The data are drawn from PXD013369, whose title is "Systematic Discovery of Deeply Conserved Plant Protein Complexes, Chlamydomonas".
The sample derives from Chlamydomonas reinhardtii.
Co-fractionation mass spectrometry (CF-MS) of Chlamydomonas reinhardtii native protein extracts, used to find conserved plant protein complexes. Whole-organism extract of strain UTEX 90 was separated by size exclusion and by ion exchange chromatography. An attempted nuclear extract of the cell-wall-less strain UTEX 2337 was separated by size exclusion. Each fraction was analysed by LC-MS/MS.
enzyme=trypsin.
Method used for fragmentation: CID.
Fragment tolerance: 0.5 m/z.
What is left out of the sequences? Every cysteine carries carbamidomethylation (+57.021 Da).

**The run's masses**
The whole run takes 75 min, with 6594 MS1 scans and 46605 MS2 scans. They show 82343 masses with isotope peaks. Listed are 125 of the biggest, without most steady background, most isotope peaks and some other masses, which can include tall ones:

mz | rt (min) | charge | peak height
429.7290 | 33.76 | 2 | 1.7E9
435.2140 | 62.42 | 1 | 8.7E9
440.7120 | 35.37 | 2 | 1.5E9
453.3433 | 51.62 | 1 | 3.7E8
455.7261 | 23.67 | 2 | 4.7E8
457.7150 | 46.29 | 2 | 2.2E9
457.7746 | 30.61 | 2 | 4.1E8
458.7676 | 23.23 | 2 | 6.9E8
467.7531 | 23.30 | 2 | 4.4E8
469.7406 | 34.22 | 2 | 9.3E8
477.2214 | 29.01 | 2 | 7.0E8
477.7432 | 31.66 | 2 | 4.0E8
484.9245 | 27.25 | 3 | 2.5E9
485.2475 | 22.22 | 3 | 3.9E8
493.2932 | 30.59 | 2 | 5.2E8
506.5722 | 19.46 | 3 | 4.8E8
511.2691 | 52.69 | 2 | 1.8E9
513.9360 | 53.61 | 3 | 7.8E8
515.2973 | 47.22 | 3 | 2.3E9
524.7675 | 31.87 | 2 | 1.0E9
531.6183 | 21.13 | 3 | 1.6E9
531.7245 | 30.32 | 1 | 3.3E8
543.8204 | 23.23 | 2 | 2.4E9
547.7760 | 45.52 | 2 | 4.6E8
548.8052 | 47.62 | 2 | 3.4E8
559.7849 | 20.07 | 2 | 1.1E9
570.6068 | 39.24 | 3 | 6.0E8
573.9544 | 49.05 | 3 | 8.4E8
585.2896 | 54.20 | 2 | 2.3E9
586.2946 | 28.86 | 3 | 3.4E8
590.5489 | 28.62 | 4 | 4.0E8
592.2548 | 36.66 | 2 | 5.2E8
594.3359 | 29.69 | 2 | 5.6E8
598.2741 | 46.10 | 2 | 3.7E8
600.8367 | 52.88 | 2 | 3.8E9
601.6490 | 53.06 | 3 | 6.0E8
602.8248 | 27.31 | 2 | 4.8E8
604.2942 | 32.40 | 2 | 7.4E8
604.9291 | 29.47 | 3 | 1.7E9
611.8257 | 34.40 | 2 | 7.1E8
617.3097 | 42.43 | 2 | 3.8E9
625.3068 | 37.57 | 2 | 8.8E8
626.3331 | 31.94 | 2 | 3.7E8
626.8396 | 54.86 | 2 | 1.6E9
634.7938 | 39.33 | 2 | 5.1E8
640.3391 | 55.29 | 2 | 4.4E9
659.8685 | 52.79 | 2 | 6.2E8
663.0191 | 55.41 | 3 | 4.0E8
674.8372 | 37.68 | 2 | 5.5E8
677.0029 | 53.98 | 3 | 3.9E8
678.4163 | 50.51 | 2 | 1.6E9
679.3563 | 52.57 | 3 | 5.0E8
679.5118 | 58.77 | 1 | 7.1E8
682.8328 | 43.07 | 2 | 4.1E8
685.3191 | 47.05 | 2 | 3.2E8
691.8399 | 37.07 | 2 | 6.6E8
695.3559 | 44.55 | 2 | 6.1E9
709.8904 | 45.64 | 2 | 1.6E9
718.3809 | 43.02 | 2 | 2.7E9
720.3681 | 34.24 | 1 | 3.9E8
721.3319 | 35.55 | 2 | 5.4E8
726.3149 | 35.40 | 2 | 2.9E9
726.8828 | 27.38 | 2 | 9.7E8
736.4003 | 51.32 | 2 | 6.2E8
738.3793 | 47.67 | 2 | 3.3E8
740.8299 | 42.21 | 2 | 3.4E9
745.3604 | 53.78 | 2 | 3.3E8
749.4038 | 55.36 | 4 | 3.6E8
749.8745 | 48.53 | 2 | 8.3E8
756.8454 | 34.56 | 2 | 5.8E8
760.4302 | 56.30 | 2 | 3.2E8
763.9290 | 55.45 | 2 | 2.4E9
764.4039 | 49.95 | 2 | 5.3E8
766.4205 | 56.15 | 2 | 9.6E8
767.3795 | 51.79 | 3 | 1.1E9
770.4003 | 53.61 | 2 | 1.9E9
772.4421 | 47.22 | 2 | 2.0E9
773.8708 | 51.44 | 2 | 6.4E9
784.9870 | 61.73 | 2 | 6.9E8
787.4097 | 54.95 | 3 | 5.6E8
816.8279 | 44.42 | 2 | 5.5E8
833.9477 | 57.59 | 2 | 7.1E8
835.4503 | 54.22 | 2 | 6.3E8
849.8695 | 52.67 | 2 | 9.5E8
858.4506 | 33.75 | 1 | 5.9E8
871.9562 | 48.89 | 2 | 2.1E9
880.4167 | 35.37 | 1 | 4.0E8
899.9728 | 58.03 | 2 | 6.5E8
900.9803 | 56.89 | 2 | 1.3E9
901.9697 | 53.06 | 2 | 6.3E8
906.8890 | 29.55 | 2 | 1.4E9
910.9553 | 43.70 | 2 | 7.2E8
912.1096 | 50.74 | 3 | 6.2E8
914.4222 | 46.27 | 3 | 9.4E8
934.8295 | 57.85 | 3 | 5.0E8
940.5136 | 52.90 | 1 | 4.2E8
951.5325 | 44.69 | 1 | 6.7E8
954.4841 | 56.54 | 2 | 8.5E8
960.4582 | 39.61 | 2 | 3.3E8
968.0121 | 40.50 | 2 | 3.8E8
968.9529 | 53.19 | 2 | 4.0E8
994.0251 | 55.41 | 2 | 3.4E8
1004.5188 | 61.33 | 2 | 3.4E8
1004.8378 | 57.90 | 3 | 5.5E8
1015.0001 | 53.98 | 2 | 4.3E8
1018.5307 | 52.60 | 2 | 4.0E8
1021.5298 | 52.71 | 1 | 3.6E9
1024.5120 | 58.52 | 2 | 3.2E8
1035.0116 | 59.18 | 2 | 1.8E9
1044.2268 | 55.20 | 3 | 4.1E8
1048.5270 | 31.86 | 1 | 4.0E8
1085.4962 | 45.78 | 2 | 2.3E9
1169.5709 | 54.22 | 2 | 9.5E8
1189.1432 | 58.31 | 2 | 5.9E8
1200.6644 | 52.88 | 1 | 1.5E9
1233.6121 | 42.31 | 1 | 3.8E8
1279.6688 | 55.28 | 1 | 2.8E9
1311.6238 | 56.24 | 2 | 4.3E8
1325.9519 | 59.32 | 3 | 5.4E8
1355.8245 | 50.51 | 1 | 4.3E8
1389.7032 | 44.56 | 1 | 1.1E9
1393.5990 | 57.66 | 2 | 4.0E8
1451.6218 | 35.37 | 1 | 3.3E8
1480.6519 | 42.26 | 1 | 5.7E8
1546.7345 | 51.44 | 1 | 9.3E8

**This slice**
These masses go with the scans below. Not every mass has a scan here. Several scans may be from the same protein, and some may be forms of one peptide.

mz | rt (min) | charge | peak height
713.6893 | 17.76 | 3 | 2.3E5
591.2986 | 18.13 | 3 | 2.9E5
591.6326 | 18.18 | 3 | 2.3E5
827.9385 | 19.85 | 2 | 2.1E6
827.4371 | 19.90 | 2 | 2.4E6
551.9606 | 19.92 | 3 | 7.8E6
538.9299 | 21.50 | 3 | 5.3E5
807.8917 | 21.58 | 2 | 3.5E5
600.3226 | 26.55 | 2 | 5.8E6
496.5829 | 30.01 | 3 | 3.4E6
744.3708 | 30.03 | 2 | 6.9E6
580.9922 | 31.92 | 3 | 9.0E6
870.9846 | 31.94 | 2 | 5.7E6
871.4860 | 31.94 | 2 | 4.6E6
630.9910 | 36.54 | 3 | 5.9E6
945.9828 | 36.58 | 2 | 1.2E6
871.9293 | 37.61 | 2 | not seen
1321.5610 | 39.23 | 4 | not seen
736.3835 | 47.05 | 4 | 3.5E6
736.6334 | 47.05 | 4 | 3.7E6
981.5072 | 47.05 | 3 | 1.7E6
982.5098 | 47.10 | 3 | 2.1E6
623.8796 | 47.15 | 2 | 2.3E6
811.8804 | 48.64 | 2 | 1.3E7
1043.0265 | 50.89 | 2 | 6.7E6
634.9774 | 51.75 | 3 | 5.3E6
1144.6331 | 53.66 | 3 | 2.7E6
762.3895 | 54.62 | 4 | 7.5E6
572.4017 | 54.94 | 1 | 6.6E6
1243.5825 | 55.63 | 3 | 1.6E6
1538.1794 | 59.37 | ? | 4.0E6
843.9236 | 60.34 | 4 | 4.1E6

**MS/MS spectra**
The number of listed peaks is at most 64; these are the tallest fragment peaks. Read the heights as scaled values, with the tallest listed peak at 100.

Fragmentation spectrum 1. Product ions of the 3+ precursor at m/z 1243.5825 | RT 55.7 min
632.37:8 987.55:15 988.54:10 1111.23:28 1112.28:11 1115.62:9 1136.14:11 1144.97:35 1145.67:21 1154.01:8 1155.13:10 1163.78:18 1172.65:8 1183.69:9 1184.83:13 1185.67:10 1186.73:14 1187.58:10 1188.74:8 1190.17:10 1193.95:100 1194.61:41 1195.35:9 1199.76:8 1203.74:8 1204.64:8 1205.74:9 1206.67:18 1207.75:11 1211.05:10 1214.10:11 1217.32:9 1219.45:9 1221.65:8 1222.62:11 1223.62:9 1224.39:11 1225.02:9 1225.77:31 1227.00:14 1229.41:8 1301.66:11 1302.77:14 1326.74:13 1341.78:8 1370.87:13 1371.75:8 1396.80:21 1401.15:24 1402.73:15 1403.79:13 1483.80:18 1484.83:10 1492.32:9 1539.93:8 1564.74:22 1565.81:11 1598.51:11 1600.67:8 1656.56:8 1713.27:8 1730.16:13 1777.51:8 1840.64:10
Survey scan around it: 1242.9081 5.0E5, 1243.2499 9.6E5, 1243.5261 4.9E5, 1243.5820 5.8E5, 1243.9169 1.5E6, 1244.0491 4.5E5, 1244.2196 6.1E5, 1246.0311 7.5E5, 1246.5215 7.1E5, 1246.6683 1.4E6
Ranking:
1) YKM[+15.9949]LEESSQEEIDELQDQLTDAQNQITDLQR picked at isotope +2 [low, 55%]
2) YKM[+15.9949]LEESSQEEIDELQ[+0.9840]DQLTDAQNQITDLQR picked at isotope +1 [very low, 15%]
3) YKM[+15.9949]LEESSQEEIDELQDQ[+0.9840]LTDAQNQITDLQR picked at isotope +1 [very low, 15%]
A deamidated peptide is hard to tell from a heavier isotope of the unmodified one.
Protein: C2 NT-type domain-containing protein (CHLRE_09g392655v5, A0A2K3DEA8)
Fragment matches for the leading candidate:
1483.80: b12
1402.73: y12
987.55: y8
1186.73: y10
1370.87: b23^2
1403.79: y12 isotope
1301.66: y11
1484.83: b12 isotope
988.54: y8 isotope
1187.58: y10 isotope
1115.62: y9
632.37: y5
1656.56: b28^2

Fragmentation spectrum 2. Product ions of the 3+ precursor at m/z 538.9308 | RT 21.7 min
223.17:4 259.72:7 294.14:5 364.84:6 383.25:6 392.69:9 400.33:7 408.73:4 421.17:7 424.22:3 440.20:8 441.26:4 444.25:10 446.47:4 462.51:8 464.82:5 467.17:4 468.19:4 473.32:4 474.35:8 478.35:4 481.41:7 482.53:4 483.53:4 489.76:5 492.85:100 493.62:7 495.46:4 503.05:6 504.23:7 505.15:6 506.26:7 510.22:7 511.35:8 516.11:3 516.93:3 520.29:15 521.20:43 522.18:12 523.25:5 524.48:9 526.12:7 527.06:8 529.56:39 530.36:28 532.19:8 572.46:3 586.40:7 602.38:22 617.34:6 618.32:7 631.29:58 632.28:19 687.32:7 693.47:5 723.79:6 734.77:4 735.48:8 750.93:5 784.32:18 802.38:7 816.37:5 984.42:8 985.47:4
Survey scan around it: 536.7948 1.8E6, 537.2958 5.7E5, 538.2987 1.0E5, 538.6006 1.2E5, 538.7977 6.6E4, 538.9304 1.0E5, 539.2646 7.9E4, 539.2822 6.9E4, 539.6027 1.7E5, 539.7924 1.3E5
Ranking:
1) HDAPPLPAEDQPEAK [high, 99%]
Protein: Splicing factor 3A subunit 1 (CHLRE_06g307450v5, A0A2K3DRF1)
Fragment matches:
492.85: y9^2
631.29: b6
632.28: b6 isotope
444.25: y4
984.42: y9
687.32: y6
421.17: b4
586.40: b11^2
364.84: b7^2
464.82: b9^2
816.37: y7
985.47: y9 isotope
408.73: y7^2

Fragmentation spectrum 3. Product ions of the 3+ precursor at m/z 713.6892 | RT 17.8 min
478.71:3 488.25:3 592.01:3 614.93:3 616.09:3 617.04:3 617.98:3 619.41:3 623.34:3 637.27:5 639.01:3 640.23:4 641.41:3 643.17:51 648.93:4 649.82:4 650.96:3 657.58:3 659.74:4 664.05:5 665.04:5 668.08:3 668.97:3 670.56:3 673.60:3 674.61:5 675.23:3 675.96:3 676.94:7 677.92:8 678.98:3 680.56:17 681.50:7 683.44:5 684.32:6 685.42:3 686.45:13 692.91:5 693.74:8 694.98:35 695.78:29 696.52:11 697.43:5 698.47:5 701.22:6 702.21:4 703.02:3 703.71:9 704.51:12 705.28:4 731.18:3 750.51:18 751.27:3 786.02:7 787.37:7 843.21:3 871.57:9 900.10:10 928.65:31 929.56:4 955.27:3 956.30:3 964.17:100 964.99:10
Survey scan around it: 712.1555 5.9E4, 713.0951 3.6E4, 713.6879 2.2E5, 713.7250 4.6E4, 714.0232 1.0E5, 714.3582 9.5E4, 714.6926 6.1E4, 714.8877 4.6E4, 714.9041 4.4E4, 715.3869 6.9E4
Ranking:
1) VLAGGGNAGAGGDVQKPSDQGAGR [high, 99%]
Protein: 5'-3' exonuclease domain-containing protein (CHLRE_09g393432v5, A0A2K3DED3)
Fragment matches:
964.17: y22^2
643.17: y22^3
928.65: y21^2
750.51: y16^2
686.45: y14^2
900.10: y20^2
871.57: y19^2
787.37: y8
488.25: y5

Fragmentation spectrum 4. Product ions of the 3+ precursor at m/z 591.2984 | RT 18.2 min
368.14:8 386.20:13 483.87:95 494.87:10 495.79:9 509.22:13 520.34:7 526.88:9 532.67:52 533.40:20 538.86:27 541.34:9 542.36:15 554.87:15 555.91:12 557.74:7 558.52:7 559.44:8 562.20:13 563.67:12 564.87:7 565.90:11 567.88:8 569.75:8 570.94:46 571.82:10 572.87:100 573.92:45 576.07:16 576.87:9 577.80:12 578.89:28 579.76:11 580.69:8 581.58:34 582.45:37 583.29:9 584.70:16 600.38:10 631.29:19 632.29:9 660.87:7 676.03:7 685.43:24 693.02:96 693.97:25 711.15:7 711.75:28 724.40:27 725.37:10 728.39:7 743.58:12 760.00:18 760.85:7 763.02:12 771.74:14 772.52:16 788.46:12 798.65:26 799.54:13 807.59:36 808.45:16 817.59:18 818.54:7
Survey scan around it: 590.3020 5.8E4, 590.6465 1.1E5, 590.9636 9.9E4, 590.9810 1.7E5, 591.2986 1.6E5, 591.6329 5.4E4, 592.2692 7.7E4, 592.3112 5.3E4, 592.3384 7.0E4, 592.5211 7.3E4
Ranking:
1) HDAPPLPAEDQPEAKR picked at isotope +1 [high, 99%]
Protein: Splicing factor 3A subunit 1 (CHLRE_06g307450v5, A0A2K3DRF1)
Fragment matches:
570.94: y10^2
724.40: y13^2
631.29: b6
817.59: y15^2
760.00: y14^2
600.38: y5
632.29: b6 isotope
676.03: y12^2

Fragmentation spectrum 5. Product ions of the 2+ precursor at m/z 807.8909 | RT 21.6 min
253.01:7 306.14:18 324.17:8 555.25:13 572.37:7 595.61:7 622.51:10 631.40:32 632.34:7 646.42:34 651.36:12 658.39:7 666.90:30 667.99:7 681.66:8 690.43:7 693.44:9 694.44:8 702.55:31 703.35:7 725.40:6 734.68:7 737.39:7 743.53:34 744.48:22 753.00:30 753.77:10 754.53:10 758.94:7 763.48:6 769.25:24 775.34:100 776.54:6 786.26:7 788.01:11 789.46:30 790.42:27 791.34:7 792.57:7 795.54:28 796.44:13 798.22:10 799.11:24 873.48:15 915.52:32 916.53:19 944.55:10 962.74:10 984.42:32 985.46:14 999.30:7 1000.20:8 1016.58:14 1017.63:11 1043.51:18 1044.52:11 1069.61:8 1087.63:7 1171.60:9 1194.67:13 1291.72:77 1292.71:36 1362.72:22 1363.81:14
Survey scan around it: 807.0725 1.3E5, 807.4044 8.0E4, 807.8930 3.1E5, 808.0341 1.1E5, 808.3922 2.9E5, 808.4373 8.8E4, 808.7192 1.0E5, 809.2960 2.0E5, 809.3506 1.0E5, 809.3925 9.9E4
Ranking:
1) HDAPPLPAEDQPEAK [high, 99%]
Protein: Splicing factor 3A subunit 1 (CHLRE_06g307450v5, A0A2K3DRF1)
Fragment matches:
1291.72: y12
1292.71: y12 isotope
646.42: y12^2
984.42: y9
631.40: b6
799.11: precursor-18^2
1362.72: y13
306.14: b3-18
1043.51: b10
985.46: y9 isotope
1363.81: y13 isotope
555.25: y5-17
1194.67: y11
1044.52: b10 isotope
1171.60: b11
324.17: b3
572.37: y5
632.34: b6 isotope
253.01: b2

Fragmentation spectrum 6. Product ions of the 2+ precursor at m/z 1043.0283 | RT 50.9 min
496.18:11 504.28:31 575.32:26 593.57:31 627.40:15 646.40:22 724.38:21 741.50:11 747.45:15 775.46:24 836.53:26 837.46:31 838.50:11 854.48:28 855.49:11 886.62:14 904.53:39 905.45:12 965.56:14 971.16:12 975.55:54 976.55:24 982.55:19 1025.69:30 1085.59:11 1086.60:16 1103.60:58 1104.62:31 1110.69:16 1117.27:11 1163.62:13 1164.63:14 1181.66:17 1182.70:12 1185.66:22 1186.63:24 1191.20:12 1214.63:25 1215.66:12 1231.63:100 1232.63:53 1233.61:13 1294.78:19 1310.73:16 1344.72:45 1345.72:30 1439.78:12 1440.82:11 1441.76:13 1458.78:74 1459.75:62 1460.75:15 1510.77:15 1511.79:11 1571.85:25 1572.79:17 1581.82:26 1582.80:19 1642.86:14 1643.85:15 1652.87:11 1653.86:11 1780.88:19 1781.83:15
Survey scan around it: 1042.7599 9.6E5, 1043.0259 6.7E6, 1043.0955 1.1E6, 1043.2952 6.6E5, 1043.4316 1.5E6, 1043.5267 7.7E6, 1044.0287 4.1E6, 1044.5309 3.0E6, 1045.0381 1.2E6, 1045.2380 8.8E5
Ranking:
1) EALEALNLQQAEEAAAQSAK [high, 99%]
Protein: Splicing factor 3A subunit 1 (CHLRE_06g307450v5, A0A2K3DRF1)
Fragment matches:
1231.63: y12
1458.78: y14
1459.75: y14 isotope
1103.60: y11
975.55: y10
1232.63: y12 isotope
1344.72: y13
904.53: y9
1104.62: y11 isotope
504.28: y5
837.46: b8-17
1345.72: y13 isotope
854.48: b8
575.32: y6
1581.82: b15
836.53: b8-18
1214.63: y12-17
1571.85: y15
775.46: y8
976.55: y10 isotope
646.40: y7
724.38: b7-17
982.55: b9
1582.80: b15 isotope
1780.88: b17
1572.79: y15 isotope
1181.66: b11
1310.73: b12
1086.60: y11-17
1110.69: b10
627.40: b6
1510.77: b14
1643.85: y16 isotope
1781.83: b17 isotope
1642.86: y16
1164.63: b11-17
965.56: b9-17
886.62: y17^2
1441.76: y14-17
1163.62: b11-18
1215.66: y12-17 isotope
1439.78: b13
905.45: y9 isotope
1182.70: b11 isotope
741.50: b7
1440.82: b13 isotope
1653.86: b16 isotope
1652.87: b16
838.50: b8-17 isotope
1511.79: b14 isotope
1085.59: y11-18
855.49: b8 isotope

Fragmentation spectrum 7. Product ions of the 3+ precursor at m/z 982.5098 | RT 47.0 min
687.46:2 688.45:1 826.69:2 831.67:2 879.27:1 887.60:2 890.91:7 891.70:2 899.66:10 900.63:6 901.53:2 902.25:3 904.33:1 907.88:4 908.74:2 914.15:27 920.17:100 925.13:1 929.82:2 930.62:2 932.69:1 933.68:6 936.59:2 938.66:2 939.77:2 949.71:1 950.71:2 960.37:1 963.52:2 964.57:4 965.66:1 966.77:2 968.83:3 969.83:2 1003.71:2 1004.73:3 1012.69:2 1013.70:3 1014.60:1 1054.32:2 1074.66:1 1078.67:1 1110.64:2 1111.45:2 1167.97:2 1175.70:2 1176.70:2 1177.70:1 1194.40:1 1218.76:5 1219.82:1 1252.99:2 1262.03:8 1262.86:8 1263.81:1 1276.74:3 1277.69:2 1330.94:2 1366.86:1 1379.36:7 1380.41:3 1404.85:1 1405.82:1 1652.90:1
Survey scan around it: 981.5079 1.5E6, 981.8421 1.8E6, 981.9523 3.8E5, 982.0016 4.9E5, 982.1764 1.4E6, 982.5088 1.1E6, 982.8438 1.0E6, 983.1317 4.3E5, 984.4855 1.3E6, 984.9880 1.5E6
Ranking:
1) SVPHSTDIVAAGGVGSGSSTYIPDLEGLKK picked at isotope +3 [fairly high, 90%]
Protein: Splicing factor 3A subunit 1 (CHLRE_06g307450v5, A0A2K3DRF1)
Fragment matches:
899.66: y8
1262.03: y26^2
900.63: y8 isotope
1013.70: b22-18^2
1276.74: y11
968.83: y20^2
1277.69: y11 isotope
1175.70: y10
1167.97: y24^2

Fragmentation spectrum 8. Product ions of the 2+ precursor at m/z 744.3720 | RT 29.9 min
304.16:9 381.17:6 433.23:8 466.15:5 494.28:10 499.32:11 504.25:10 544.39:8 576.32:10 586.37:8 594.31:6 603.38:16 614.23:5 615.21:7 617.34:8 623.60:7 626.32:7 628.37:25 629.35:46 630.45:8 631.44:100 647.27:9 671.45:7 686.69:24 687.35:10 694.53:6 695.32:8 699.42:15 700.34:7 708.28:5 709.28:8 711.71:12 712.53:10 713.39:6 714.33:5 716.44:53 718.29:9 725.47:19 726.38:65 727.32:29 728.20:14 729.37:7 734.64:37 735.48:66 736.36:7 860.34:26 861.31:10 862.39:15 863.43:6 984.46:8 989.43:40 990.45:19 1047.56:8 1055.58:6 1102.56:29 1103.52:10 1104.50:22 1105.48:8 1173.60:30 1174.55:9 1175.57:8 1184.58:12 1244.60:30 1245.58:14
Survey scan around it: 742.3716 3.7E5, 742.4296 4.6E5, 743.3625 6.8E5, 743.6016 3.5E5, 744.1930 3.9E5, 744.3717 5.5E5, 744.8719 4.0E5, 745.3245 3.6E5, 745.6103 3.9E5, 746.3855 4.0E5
Ranking:
1) DKAALEDQLAEER [high, 99%]
Protein: C2 NT-type domain-containing protein (CHLRE_09g392655v5, A0A2K3DEA8)
Fragment matches:
735.48: precursor-18^2
726.38: b7-17
989.43: y8
1244.60: y11
1173.60: y10
1102.56: y9
727.32: b7-17 isotope
860.34: y7
628.37: b6
990.45: y8 isotope
1245.58: y11 isotope
1184.58: b11
499.32: b5
687.35: y12^2
1103.52: y9 isotope
861.31: y7 isotope
504.25: y4
1174.55: y10 isotope
304.16: y2
984.46: b9
617.34: y5
433.23: y3
1055.58: b10

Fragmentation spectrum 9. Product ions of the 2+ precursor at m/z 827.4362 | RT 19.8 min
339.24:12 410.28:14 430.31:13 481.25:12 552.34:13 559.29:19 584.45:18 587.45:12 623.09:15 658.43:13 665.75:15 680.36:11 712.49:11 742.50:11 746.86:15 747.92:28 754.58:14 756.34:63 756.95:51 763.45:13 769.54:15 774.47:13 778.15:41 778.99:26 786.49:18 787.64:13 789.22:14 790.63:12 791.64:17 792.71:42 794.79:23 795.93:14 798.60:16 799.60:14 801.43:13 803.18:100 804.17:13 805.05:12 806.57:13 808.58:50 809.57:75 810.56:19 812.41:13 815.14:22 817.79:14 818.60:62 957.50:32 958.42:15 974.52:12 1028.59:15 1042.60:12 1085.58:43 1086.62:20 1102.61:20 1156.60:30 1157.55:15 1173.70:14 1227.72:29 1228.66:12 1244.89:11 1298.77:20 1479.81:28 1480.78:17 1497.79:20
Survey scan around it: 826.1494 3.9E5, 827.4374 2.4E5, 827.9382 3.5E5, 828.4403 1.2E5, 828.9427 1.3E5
Ranking:
1) AAPVAAAGAGASAEEVRR [high, 99%]
Protein: C2 NT-type domain-containing protein (CHLRE_09g392655v5, A0A2K3DEA8)
Fragment matches:
756.34: y16^2
818.60: precursor-18^2
808.58: b11
1085.58: y11-17
957.50: y9-17
1156.60: y12-17
1227.72: y13-17
1479.81: b17
1298.77: y14-17
1086.62: y11-17 isotope
1102.61: y11
559.29: y4
1480.78: b17 isotope
1028.59: y10-17
1157.55: y12-17 isotope
623.09: y13^2
958.42: y9-17 isotope
1173.70: y12
410.28: b5
552.34: b7
430.31: y3
658.43: y14^2
587.45: y12^2
481.25: b6
339.24: b4
974.52: y9
1228.66: y13-17 isotope
1244.89: y13
742.50: y6-17
680.36: b9

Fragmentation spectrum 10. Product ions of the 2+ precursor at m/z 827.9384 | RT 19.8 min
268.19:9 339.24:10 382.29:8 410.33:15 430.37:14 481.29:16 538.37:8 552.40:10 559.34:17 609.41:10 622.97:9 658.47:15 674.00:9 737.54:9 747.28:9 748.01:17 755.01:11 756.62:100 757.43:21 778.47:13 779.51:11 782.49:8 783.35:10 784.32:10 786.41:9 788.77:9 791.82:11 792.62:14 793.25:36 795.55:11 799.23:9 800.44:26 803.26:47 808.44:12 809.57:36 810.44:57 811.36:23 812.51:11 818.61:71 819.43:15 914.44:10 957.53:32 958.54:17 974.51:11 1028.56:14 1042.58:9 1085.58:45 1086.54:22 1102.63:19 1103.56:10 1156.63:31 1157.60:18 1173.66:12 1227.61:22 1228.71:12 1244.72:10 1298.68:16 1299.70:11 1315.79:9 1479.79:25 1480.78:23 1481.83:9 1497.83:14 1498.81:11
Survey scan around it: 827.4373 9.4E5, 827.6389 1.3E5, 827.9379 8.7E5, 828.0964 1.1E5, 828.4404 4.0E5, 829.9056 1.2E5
Ranking:
1) AAPVAAAGAGASAEEVRR picked at isotope +1 [high, 99%]
Protein: C2 NT-type domain-containing protein (CHLRE_09g392655v5, A0A2K3DEA8)
Fragment matches:
756.62: y16^2
818.61: precursor-18^2
1085.58: y11-17
957.53: y9-17
1156.63: y12-17
1479.79: b17
1480.78: b17 isotope
1227.61: y13-17
1086.54: y11-17 isotope
1102.63: y11
1157.60: y12-17 isotope
958.54: y9-17 isotope
559.34: y4
1298.68: y14-17
481.29: b6
410.33: b5
658.47: y14^2
1028.56: y10-17
430.37: y3
1173.66: y12
1228.71: y13-17 isotope
808.44: b11
1299.70: y14-17 isotope
974.51: y9
339.24: b4
1103.56: y11 isotope
552.40: b7
609.41: b8
1244.72: y13
1315.79: y14
622.97: y13^2
737.54: b10
382.29: a5

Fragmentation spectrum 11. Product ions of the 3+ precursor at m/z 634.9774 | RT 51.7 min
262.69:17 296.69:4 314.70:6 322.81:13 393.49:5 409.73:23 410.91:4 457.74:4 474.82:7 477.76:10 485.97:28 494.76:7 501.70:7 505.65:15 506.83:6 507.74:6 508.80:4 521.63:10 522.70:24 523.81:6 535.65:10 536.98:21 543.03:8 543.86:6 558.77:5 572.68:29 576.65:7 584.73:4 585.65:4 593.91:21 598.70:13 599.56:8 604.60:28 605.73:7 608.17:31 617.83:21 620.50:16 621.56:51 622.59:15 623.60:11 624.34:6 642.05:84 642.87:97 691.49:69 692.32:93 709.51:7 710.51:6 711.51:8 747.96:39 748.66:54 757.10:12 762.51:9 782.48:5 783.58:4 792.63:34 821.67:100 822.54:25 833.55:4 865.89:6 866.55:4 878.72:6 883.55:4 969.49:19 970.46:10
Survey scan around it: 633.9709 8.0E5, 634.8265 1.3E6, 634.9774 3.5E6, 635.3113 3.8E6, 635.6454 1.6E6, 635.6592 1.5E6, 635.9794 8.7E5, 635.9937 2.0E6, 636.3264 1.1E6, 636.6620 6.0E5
Ranking:
1) FNFLVPTDPYHAYYR [high, 99%]
Protein: Splicing factor 3A subunit 1 (CHLRE_06g307450v5, A0A2K3DRF1)
Fragment matches:
821.67: y13^2
642.05: y10^2
691.49: y11^2 or y5-18
621.56: b5
747.96: y12^2
572.68: y4
604.60: b5-17
522.70: b4
622.59: b5 isotope
543.03: y8^2
605.73: b5-17 isotope
709.51: y5
878.72: y14^2
523.81: b4 isotope

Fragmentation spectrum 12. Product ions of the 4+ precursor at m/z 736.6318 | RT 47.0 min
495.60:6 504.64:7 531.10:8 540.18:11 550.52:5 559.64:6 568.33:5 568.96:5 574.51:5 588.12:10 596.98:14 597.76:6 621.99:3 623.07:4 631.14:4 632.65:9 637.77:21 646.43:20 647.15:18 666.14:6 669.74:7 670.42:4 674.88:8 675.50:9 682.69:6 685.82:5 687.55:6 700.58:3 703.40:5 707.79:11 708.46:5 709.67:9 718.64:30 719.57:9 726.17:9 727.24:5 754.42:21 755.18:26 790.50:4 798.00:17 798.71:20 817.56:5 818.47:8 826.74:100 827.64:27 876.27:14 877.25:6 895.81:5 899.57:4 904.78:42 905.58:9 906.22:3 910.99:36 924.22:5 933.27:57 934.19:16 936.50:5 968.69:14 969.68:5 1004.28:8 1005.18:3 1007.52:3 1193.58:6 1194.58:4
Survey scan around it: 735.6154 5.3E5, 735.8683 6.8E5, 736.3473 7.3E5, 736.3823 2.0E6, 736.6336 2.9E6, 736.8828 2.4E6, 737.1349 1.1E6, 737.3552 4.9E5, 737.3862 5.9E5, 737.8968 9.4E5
Ranking:
1) SVPHSTDIVAAGGVGSGSSTYIPDLEGLKK picked at isotope +1 [fairly high, 90%]
Protein: Splicing factor 3A subunit 1 (CHLRE_06g307450v5, A0A2K3DRF1)
Fragment matches:
826.74: y16^2
933.27: y19^2
904.78: y18^2
718.64: b16^2
754.42: y14^2
646.43: b14^2 or y20^3
798.00: y15^2
596.98: b13^2
968.69: y20^2
876.27: y17^2
540.18: b11^2
726.17: y13^2
674.88: b15^2
687.55: y6
936.50: b9
899.57: y8
790.50: b18^2
1007.52: b10

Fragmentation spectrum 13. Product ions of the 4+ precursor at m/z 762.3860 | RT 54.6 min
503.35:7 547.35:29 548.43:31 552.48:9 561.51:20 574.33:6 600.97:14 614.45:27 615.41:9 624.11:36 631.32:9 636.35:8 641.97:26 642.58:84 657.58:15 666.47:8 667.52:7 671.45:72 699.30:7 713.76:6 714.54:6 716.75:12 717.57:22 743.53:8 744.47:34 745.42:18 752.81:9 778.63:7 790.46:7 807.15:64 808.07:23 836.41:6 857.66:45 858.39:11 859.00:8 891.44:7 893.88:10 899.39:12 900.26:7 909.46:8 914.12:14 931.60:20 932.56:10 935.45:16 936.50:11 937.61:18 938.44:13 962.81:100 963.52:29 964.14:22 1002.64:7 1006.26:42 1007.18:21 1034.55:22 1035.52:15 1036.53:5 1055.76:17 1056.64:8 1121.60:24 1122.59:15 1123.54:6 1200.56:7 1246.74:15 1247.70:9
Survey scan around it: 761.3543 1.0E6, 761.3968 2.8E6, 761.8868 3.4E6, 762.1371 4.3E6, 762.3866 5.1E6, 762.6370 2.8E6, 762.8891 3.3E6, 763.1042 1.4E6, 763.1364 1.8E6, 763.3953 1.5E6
Ranking:
1) AYDPNKFVVSPITGELIPISEMAEHMR picked at isotope +2 [high, 99%]
Protein: Splicing factor 3A subunit 1 (CHLRE_06g307450v5, A0A2K3DRF1)
Fragment matches:
962.81: y17^2
671.45: y18^3 or b6-18
807.15: y14^2
857.66: y15^2
1006.26: y18^2
1121.60: b10
1034.55: b9
561.51: b10^2
937.61: y25^3
1055.76: y19^2
935.45: b8
1122.59: b10 isotope
1035.52: b9 isotope
657.58: y11^2 or b12-18^2
600.97: y10^2 or b11-18^2
899.39: y24^3
716.75: b13^2
936.50: b8 isotope
552.48: y9^2 or b10-18^2
666.47: b12^2
778.63: y13^2
836.41: b7

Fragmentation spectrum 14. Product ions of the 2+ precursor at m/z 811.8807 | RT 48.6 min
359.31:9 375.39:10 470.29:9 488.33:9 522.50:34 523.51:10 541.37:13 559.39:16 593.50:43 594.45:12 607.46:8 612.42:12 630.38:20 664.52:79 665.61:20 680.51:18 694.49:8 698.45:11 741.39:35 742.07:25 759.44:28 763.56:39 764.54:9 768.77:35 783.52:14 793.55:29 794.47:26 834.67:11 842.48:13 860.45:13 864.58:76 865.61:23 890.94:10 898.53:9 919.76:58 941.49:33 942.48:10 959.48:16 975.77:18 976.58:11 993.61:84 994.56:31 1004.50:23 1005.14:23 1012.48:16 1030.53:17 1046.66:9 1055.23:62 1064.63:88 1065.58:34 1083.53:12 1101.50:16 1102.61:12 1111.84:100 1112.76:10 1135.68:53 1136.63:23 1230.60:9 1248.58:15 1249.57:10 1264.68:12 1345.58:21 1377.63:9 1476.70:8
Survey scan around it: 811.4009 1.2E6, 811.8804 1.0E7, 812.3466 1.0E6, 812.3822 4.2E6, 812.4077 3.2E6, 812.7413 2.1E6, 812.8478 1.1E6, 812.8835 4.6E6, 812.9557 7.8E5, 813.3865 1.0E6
Ranking:
1) AGDDEAAETVAAFEVK [high, 99%]
Protein: C2 NT-type domain-containing protein (CHLRE_09g392655v5, A0A2K3DEA8)
Fragment matches:
1064.63: y10
993.61: y9
664.52: y6
864.58: y8
1135.68: y11
593.50: y5
763.56: y7
741.39: b8-18
522.50: y4
1065.58: y10 isotope
941.49: b10-18
994.56: y9 isotope
759.44: b8
865.61: y8 isotope
1136.63: y11 isotope
630.38: b7
665.61: y6 isotope
1030.53: b11
559.39: b6
959.48: b10
1012.48: b11-18
1101.50: b12
1248.58: b13
860.45: b9
842.48: b9-18
541.37: b6-18
1102.61: b12 isotope
1083.53: b12-18
612.42: b7-18
594.45: y5 isotope
1264.68: y12
523.51: y4 isotope
375.39: y3
942.48: b10-18 isotope
1249.57: b13 isotope
1377.63: b14
488.33: b5
1230.60: b13-18
359.31: b4
764.54: y7 isotope
470.29: b5-18
1046.66: y10-18
1476.70: b15

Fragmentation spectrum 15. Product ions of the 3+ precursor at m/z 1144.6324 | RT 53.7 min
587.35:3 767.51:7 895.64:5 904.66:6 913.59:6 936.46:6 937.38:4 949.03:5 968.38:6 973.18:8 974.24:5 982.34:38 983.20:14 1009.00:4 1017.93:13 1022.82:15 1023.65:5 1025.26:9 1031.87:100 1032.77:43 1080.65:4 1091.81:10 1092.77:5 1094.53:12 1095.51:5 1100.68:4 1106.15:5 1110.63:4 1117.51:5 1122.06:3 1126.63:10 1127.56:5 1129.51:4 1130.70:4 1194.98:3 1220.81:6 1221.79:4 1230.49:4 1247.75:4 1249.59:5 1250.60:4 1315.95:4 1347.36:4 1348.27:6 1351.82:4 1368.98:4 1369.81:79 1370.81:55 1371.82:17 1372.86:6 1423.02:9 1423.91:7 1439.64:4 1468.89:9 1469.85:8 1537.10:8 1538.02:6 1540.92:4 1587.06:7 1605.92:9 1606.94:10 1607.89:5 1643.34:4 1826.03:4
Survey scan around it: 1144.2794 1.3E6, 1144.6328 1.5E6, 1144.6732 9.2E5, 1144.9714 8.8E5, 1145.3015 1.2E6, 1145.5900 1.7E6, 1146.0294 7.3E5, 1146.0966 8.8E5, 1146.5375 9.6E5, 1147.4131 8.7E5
Ranking:
1) ATVRPLEKPLDELYTVHVPEGLTAVDLDVIK picked at isotope +1 [fairly high, 90%]
Protein: Splicing factor 3A subunit 1 (CHLRE_06g307450v5, A0A2K3DRF1)
Fragment matches:
1031.87: b18^2
1369.81: y13
1370.81: y13 isotope
982.34: b17^2
1022.82: b18-18^2
1126.63: y11-17
1606.94: y15 isotope
1605.92: y15
1423.02: b26^2
1468.89: y14
1025.26: b28^3
973.18: b17-18^2
1469.85: y14 isotope
1537.10: b28^2
767.51: b7
913.59: b16^2
895.64: b8
1106.15: y20^2
1127.56: y11-17 isotope
1826.03: b16
1315.95: b24^2
1351.82: y13-18
587.35: y5

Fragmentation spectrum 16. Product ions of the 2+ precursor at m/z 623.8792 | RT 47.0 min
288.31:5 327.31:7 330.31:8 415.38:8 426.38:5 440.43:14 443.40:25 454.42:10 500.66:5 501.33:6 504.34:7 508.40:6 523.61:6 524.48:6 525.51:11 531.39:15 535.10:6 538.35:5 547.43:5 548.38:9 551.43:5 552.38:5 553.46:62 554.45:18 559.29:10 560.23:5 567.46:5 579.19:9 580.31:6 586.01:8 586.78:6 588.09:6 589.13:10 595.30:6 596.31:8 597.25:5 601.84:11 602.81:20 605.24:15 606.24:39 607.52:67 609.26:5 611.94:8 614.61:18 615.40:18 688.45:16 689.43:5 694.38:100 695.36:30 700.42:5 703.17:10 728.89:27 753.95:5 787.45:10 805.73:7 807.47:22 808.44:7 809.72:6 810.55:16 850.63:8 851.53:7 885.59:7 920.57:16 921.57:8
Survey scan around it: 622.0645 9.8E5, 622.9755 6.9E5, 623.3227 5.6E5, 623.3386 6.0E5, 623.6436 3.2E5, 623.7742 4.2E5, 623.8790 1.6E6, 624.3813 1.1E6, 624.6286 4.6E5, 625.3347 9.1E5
Ranking:
1) AVGVILPPPDIR [high, 99%]
Protein: Splicing factor 3A subunit 1 (CHLRE_06g307450v5, A0A2K3DRF1)
Fragment matches:
694.38: y6
553.46: b6
695.36: y6 isotope
807.47: y7
554.45: b6 isotope
920.57: y8
440.43: b5
921.57: y8 isotope
808.44: y7 isotope
327.31: b4
288.31: y2

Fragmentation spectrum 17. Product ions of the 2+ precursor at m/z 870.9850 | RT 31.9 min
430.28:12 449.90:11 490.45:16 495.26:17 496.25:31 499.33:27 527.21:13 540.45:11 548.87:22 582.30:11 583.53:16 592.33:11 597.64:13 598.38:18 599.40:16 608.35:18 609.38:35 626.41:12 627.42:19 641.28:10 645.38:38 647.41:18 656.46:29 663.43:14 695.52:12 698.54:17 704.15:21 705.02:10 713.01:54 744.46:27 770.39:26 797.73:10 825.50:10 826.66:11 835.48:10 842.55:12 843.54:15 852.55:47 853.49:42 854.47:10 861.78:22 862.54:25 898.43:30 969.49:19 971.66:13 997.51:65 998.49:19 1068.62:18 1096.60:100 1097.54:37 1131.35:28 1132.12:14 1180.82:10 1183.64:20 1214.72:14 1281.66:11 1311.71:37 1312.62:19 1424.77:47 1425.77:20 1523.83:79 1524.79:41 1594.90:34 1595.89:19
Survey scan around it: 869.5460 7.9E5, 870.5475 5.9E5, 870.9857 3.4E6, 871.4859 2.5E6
Ranking:
1) LRQENEQVVSQLVAK [high, 99%]
Protein: C2 NT-type domain-containing protein (CHLRE_09g392655v5, A0A2K3DEA8)
Fragment matches:
1096.60: b9
1523.83: b13
997.51: b8
713.01: b12^2
1424.77: b12
1524.79: b13 isotope
645.38: y6
1097.54: b9 isotope
1311.71: b11
1594.90: b14
898.43: b7
656.46: b11^2
744.46: y7
499.33: a4
770.39: b6
548.87: b9^2
1425.77: b12 isotope
1183.64: b10
998.49: b8 isotope
1595.89: b14 isotope
969.49: a8
627.42: y6-18
1312.62: b11 isotope
1068.62: a9
843.54: y8
1214.72: y11
527.21: b4
971.66: y9
430.28: y4
592.33: b10^2
449.90: b7^2
641.28: b5
825.50: y8-18

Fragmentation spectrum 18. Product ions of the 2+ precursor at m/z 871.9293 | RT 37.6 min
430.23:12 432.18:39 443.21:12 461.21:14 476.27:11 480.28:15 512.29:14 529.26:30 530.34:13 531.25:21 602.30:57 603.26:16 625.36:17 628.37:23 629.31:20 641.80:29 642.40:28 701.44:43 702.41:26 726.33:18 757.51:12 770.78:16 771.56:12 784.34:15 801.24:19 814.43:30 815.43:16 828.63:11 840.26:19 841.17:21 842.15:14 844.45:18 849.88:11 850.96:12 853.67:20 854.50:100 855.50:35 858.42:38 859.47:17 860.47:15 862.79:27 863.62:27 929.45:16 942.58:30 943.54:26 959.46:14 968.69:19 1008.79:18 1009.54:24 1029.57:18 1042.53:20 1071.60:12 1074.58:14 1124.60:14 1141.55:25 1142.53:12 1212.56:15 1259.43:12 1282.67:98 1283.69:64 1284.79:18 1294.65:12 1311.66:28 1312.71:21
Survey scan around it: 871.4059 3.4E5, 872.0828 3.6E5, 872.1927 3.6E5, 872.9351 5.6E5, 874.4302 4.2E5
Ranking:
1) TTEEPNEGAIVAVGEAR [high, 99%]
Protein: Splicing factor 3A subunit 1 (CHLRE_06g307450v5, A0A2K3DRF1)
Fragment matches:
1282.67: y13
1283.69: y13 isotope
602.30: y6
701.44: y7
432.18: y4
858.42: b8
942.58: y10
814.43: y8
1311.66: b13
862.79: precursor-18^2
702.41: y7 isotope
1141.55: b11
531.25: y5
1312.71: b13 isotope
1042.53: b10
801.24: b7
840.26: b8-18
859.47: b8 isotope
815.43: y8 isotope
603.26: y6 isotope
929.45: b9
1212.56: b12
784.34: b7-17
461.21: b4
1071.60: y11
1142.53: b11 isotope
443.21: b4-18
1294.65: b13-17

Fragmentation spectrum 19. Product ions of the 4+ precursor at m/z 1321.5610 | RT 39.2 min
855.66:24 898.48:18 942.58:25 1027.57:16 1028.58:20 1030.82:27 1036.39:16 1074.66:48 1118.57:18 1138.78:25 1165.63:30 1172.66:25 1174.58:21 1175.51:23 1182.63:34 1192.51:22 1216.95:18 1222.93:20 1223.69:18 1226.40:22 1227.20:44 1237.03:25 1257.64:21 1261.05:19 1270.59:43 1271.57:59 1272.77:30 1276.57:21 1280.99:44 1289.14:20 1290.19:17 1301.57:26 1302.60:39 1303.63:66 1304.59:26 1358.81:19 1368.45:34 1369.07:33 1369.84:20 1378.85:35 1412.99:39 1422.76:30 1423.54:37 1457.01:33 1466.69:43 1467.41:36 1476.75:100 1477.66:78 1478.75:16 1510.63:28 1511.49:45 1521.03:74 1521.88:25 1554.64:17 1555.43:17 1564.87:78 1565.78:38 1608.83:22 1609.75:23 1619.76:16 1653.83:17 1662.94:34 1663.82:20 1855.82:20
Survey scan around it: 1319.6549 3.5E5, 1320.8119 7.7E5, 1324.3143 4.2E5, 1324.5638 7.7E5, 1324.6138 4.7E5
Ranking: no peptide assigned

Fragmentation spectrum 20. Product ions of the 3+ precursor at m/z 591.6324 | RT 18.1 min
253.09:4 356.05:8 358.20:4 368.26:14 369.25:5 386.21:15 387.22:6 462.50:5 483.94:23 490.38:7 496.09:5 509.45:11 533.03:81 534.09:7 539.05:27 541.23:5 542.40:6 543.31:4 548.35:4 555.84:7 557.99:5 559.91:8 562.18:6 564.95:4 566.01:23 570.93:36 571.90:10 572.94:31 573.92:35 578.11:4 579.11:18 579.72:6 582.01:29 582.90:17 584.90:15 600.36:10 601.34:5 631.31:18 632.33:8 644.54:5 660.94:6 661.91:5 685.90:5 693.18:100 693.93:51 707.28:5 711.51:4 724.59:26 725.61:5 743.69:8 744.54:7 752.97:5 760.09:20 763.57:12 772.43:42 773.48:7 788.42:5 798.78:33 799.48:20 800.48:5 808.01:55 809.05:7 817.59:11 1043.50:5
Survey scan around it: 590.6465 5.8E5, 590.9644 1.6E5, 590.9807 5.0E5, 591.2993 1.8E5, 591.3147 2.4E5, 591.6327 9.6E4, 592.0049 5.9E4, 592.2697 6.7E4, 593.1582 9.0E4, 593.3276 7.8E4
Ranking:
1) HDAPPLPAEDQPEAKR picked at isotope +2 [high, 99%]
Protein: Splicing factor 3A subunit 1 (CHLRE_06g307450v5, A0A2K3DRF1)
Fragment matches:
533.03: b15^3
570.93: y10^2
798.78: b15^2
724.59: y13^2
760.09: y14^2
799.48: b8
631.31: b6
817.59: y15^2
600.36: y5
632.33: b6 isotope
601.34: y5 isotope
800.48: b8 isotope
253.09: b2

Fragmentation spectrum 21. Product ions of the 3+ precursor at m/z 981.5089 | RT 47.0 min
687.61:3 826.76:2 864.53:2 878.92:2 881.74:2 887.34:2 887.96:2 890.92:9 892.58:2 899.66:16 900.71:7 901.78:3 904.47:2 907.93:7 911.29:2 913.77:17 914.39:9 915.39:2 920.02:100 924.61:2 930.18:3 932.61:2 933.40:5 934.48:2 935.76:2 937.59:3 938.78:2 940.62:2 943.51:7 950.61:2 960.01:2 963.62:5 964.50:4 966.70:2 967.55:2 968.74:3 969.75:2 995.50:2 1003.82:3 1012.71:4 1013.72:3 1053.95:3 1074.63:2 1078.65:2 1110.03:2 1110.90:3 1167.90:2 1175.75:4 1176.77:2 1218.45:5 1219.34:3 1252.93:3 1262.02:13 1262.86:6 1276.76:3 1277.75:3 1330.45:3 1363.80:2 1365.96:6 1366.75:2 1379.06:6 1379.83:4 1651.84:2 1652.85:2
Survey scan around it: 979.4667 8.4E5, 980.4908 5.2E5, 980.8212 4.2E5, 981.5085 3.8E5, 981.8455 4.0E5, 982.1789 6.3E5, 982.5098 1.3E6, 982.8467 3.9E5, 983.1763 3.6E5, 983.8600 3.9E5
Ranking:
1) SVPHSTDIVAAGGVGSGSSTYIPDLEGLKK [high, 99%]
Protein: Splicing factor 3A subunit 1 (CHLRE_06g307450v5, A0A2K3DRF1)
Fragment matches:
913.77: y28-18^3
899.66: y8
1262.02: y26^2
900.71: y8 isotope
1218.45: y25^2
1175.75: y10
1012.71: y9
1276.76: y11
1330.45: y27^2
687.61: y6
968.74: y20^2
1277.75: y11 isotope
1176.77: y10 isotope
826.76: y16^2
1078.65: b11
1167.90: y24^2

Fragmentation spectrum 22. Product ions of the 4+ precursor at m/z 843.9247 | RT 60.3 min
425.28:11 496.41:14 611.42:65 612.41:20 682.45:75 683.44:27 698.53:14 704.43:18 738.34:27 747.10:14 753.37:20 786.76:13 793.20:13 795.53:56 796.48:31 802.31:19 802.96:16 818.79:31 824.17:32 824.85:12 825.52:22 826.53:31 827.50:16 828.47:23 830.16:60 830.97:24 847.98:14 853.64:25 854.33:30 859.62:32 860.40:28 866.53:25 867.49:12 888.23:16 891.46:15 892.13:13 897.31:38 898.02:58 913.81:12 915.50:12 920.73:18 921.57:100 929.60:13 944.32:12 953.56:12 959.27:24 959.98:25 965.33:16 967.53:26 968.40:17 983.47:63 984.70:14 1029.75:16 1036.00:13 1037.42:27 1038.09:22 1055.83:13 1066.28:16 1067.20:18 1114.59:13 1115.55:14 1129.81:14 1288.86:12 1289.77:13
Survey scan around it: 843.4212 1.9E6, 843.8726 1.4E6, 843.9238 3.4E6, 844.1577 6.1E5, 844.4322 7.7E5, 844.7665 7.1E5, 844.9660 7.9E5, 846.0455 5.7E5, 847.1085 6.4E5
Ranking:
1) EHTNPQFNFLKPTHSLFAFFTALADAYSR picked at isotope +2 [high, 99%]
Protein: Splicing factor 3A subunit 1 (CHLRE_06g307450v5, A0A2K3DRF1)
Fragment matches:
682.45: y6
611.42: y5
795.53: y7
897.31: b23^3
859.62: b22^3
826.53: a7
796.48: y7 isotope
854.33: b7
683.44: y6 isotope
967.53: y9
866.53: y8
612.41: y5 isotope
968.40: y9 isotope
496.41: y4
1115.55: b9
1114.59: y10
1055.83: b18^2
1288.86: b22^2
867.49: y8 isotope
425.28: y3

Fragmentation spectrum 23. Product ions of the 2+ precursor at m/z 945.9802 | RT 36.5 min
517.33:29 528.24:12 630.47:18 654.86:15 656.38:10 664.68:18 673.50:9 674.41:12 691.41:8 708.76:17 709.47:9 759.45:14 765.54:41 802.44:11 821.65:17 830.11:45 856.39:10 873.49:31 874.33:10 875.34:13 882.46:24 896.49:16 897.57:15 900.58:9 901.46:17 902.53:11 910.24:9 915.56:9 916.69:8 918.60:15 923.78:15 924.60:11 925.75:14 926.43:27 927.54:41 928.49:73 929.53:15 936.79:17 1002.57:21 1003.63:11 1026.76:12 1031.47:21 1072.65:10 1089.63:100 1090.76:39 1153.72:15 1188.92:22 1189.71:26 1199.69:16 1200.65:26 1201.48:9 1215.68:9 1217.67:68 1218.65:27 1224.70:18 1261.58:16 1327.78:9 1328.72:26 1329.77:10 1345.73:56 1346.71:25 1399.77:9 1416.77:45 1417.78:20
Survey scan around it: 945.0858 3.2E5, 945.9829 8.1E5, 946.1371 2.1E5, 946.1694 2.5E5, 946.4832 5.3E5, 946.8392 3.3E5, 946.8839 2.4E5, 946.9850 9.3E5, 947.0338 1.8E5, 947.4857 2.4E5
Ranking:
1) TMELAQQSENEITLKR [high, 99%]
Protein: C2 NT-type domain-containing protein (CHLRE_09g392655v5, A0A2K3DEA8)
Fragment matches:
1089.63: y9
1217.67: y10
1345.73: y11
830.11: y14^2
1416.77: y12
765.54: y13^2
1090.76: y9 isotope
873.49: y7
517.33: y4
1218.65: y10 isotope
1200.65: y10-17
1328.72: y11-17
1346.71: y11 isotope
1002.57: y8
1417.78: y12 isotope
630.47: y5
1261.58: b11
1199.69: y10-18
759.45: y6
674.41: b6
528.24: b5-18
1003.63: y8 isotope
802.44: b7
1329.77: y11-17 isotope
656.38: b6-18
874.33: y7 isotope
673.50: y11^2
1201.48: y10-17 isotope
1399.77: y12-17

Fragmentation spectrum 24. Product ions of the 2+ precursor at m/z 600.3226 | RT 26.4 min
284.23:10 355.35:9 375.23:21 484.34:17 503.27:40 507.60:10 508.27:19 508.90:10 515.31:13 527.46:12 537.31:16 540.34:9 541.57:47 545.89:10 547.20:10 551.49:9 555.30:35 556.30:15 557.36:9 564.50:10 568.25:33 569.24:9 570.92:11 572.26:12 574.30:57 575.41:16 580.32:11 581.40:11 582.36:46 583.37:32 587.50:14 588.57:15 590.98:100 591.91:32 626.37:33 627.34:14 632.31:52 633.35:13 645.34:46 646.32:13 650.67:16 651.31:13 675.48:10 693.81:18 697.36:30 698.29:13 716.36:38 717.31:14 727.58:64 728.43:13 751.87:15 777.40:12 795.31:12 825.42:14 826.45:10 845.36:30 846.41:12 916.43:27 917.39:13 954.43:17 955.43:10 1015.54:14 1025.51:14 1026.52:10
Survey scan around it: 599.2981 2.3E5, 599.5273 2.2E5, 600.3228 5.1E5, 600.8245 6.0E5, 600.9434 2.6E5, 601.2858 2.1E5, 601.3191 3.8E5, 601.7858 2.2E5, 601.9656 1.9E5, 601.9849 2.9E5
Ranking:
1) ALVAEAAAQEAR [high, 99%]
Protein: Splicing factor 3A subunit 1 (CHLRE_06g307450v5, A0A2K3DRF1)
Fragment matches:
590.98: precursor-18^2
574.30: y5
645.34: y6
503.27: y4
716.36: y7
555.30: b6
626.37: b7
697.36: b8
845.36: y8
916.43: y9
375.23: y3
508.27: y10^2
954.43: b10
484.34: b5
575.41: y5 isotope
537.31: b6-18
825.42: b9
1015.54: y10
1025.51: b11
717.31: y7 isotope
698.29: b8 isotope
917.39: y9 isotope
646.32: y6 isotope
846.41: y8 isotope
955.43: b10 isotope
284.23: b3
1026.52: b11 isotope
355.35: b4

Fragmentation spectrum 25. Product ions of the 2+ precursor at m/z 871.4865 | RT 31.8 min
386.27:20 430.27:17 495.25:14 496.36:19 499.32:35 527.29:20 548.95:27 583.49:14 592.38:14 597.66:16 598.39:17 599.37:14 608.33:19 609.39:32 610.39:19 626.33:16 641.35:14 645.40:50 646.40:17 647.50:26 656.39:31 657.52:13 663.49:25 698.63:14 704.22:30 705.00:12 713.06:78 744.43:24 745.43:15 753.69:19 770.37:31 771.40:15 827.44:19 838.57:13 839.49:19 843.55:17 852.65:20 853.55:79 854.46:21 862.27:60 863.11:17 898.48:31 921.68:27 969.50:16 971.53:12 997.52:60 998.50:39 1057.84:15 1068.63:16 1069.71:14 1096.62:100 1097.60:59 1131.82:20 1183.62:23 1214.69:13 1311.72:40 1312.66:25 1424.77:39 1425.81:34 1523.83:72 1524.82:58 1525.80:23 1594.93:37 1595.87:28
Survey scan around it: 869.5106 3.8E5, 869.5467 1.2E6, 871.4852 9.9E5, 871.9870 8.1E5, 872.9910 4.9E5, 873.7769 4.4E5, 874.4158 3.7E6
Ranking:
1) LRQENEQVVSQLVAK picked at isotope +1 [high, 99%]
Protein: C2 NT-type domain-containing protein (CHLRE_09g392655v5, A0A2K3DEA8)
Fragment matches:
1096.62: b9
713.06: b12^2
1523.83: b13
997.52: b8
862.27: precursor-18^2
1097.60: b9 isotope
1524.82: b13 isotope
645.40: y6
1311.72: b11
1424.77: b12
998.50: b8 isotope
1594.93: b14
499.32: a4 or b8^2
1425.81: b12 isotope
656.39: b11^2
770.37: b6
898.48: b7
1595.87: b14 isotope
548.95: b9^2
663.49: y12-18^2
1312.66: b11 isotope
744.43: y7
1183.62: b10
527.29: b4
608.33: y11^2
430.27: y4
646.40: y6 isotope
843.55: y8
1068.63: a9
969.50: a8
771.40: b6 isotope
745.43: y7 isotope
641.35: b5
592.38: b10^2
1214.69: y11
971.53: y9

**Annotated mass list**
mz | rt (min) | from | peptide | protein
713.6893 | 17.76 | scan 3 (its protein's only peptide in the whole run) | VLAGGGNAGAGGDVQKPSDQGAGR | 5'-3' exonuclease domain-containing protein (A0A2K3DED3) (rests on one peptide)
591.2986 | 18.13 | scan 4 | HDAPPLPAEDQPEAKR picked at isotope +1 | Splicing factor 3A subunit 1 (A0A2K3DRF1)
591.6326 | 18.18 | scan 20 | HDAPPLPAEDQPEAKR picked at isotope +2 | Splicing factor 3A subunit 1 (A0A2K3DRF1)
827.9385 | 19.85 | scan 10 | AAPVAAAGAGASAEEVRR picked at isotope +1 | C2 NT-type domain-containing protein (A0A2K3DEA8)
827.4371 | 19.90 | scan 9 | AAPVAAAGAGASAEEVRR | C2 NT-type domain-containing protein (A0A2K3DEA8)
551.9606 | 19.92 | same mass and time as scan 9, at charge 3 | AAPVAAAGAGASAEEVRR | C2 NT-type domain-containing protein (A0A2K3DEA8)
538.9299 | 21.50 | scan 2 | HDAPPLPAEDQPEAK | Splicing factor 3A subunit 1 (A0A2K3DRF1)
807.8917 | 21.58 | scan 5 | HDAPPLPAEDQPEAK | Splicing factor 3A subunit 1 (A0A2K3DRF1)
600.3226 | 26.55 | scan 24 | ALVAEAAAQEAR | Splicing factor 3A subunit 1 (A0A2K3DRF1)
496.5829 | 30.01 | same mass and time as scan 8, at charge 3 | DKAALEDQLAEER | C2 NT-type domain-containing protein (A0A2K3DEA8)
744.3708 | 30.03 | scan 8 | DKAALEDQLAEER | C2 NT-type domain-containing protein (A0A2K3DEA8)
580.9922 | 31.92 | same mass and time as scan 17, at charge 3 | LRQENEQVVSQLVAK | C2 NT-type domain-containing protein (A0A2K3DEA8)
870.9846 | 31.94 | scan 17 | LRQENEQVVSQLVAK | C2 NT-type domain-containing protein (A0A2K3DEA8)
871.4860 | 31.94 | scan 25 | LRQENEQVVSQLVAK picked at isotope +1 | C2 NT-type domain-containing protein (A0A2K3DEA8)
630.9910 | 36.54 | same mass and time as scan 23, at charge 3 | TMELAQQSENEITLKR | C2 NT-type domain-containing protein (A0A2K3DEA8)
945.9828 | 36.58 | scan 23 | TMELAQQSENEITLKR | C2 NT-type domain-containing protein (A0A2K3DEA8)
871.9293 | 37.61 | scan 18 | TTEEPNEGAIVAVGEAR | Splicing factor 3A subunit 1 (A0A2K3DRF1)
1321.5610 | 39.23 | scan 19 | no label | -
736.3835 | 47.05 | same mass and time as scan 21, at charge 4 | SVPHSTDIVAAGGVGSGSSTYIPDLEGLKK | Splicing factor 3A subunit 1 (A0A2K3DRF1)
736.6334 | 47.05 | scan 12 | SVPHSTDIVAAGGVGSGSSTYIPDLEGLKK picked at isotope +1 | Splicing factor 3A subunit 1 (A0A2K3DRF1)
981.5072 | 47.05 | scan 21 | SVPHSTDIVAAGGVGSGSSTYIPDLEGLKK | Splicing factor 3A subunit 1 (A0A2K3DRF1)
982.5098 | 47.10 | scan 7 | SVPHSTDIVAAGGVGSGSSTYIPDLEGLKK picked at isotope +3 | Splicing factor 3A subunit 1 (A0A2K3DRF1)
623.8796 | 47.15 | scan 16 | AVGVILPPPDIR | Splicing factor 3A subunit 1 (A0A2K3DRF1)
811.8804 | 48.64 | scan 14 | AGDDEAAETVAAFEVK | C2 NT-type domain-containing protein (A0A2K3DEA8)
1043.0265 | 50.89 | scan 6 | EALEALNLQQAEEAAAQSAK | Splicing factor 3A subunit 1 (A0A2K3DRF1)
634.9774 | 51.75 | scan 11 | FNFLVPTDPYHAYYR | Splicing factor 3A subunit 1 (A0A2K3DRF1)
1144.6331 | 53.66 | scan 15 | ATVRPLEKPLDELYTVHVPEGLTAVDLDVIK picked at isotope +1 | Splicing factor 3A subunit 1 (A0A2K3DRF1)
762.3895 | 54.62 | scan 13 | AYDPNKFVVSPITGELIPISEMAEHMR picked at isotope +2 | Splicing factor 3A subunit 1 (A0A2K3DRF1)
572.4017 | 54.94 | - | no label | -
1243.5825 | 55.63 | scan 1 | YKM[+15.9949]LEESSQEEIDELQDQLTDAQNQITDLQR picked at isotope +2 (uncertain) | C2 NT-type domain-containing protein (A0A2K3DEA8)
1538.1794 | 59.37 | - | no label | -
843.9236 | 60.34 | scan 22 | EHTNPQFNFLKPTHSLFAFFTALADAYSR picked at isotope +2 | Splicing factor 3A subunit 1 (A0A2K3DRF1)

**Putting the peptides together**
- Scans 1, 8, 9, 10, 14, 17, 23 and 25: 6 peptides of C2 NT-type domain-containing protein (CHLRE_09g392655v5, A0A2K3DEA8). These scans cover residues 1982-1994, 2011-2026, 2034-2064 and 2078-2126 of its 2172 residues.
- Scans 2, 4, 5, 6, 7, 11, 12, 13, 15, 16, 18, 20, 21, 22 and 24: 11 peptides of Splicing factor 3A subunit 1 (CHLRE_06g307450v5, A0A2K3DRF1). These scans cover residues 2-48, 55-66, 97-111, 155-185, 206-234, 329-348, 360-371, 433-459 and 731-746 of its 858 residues.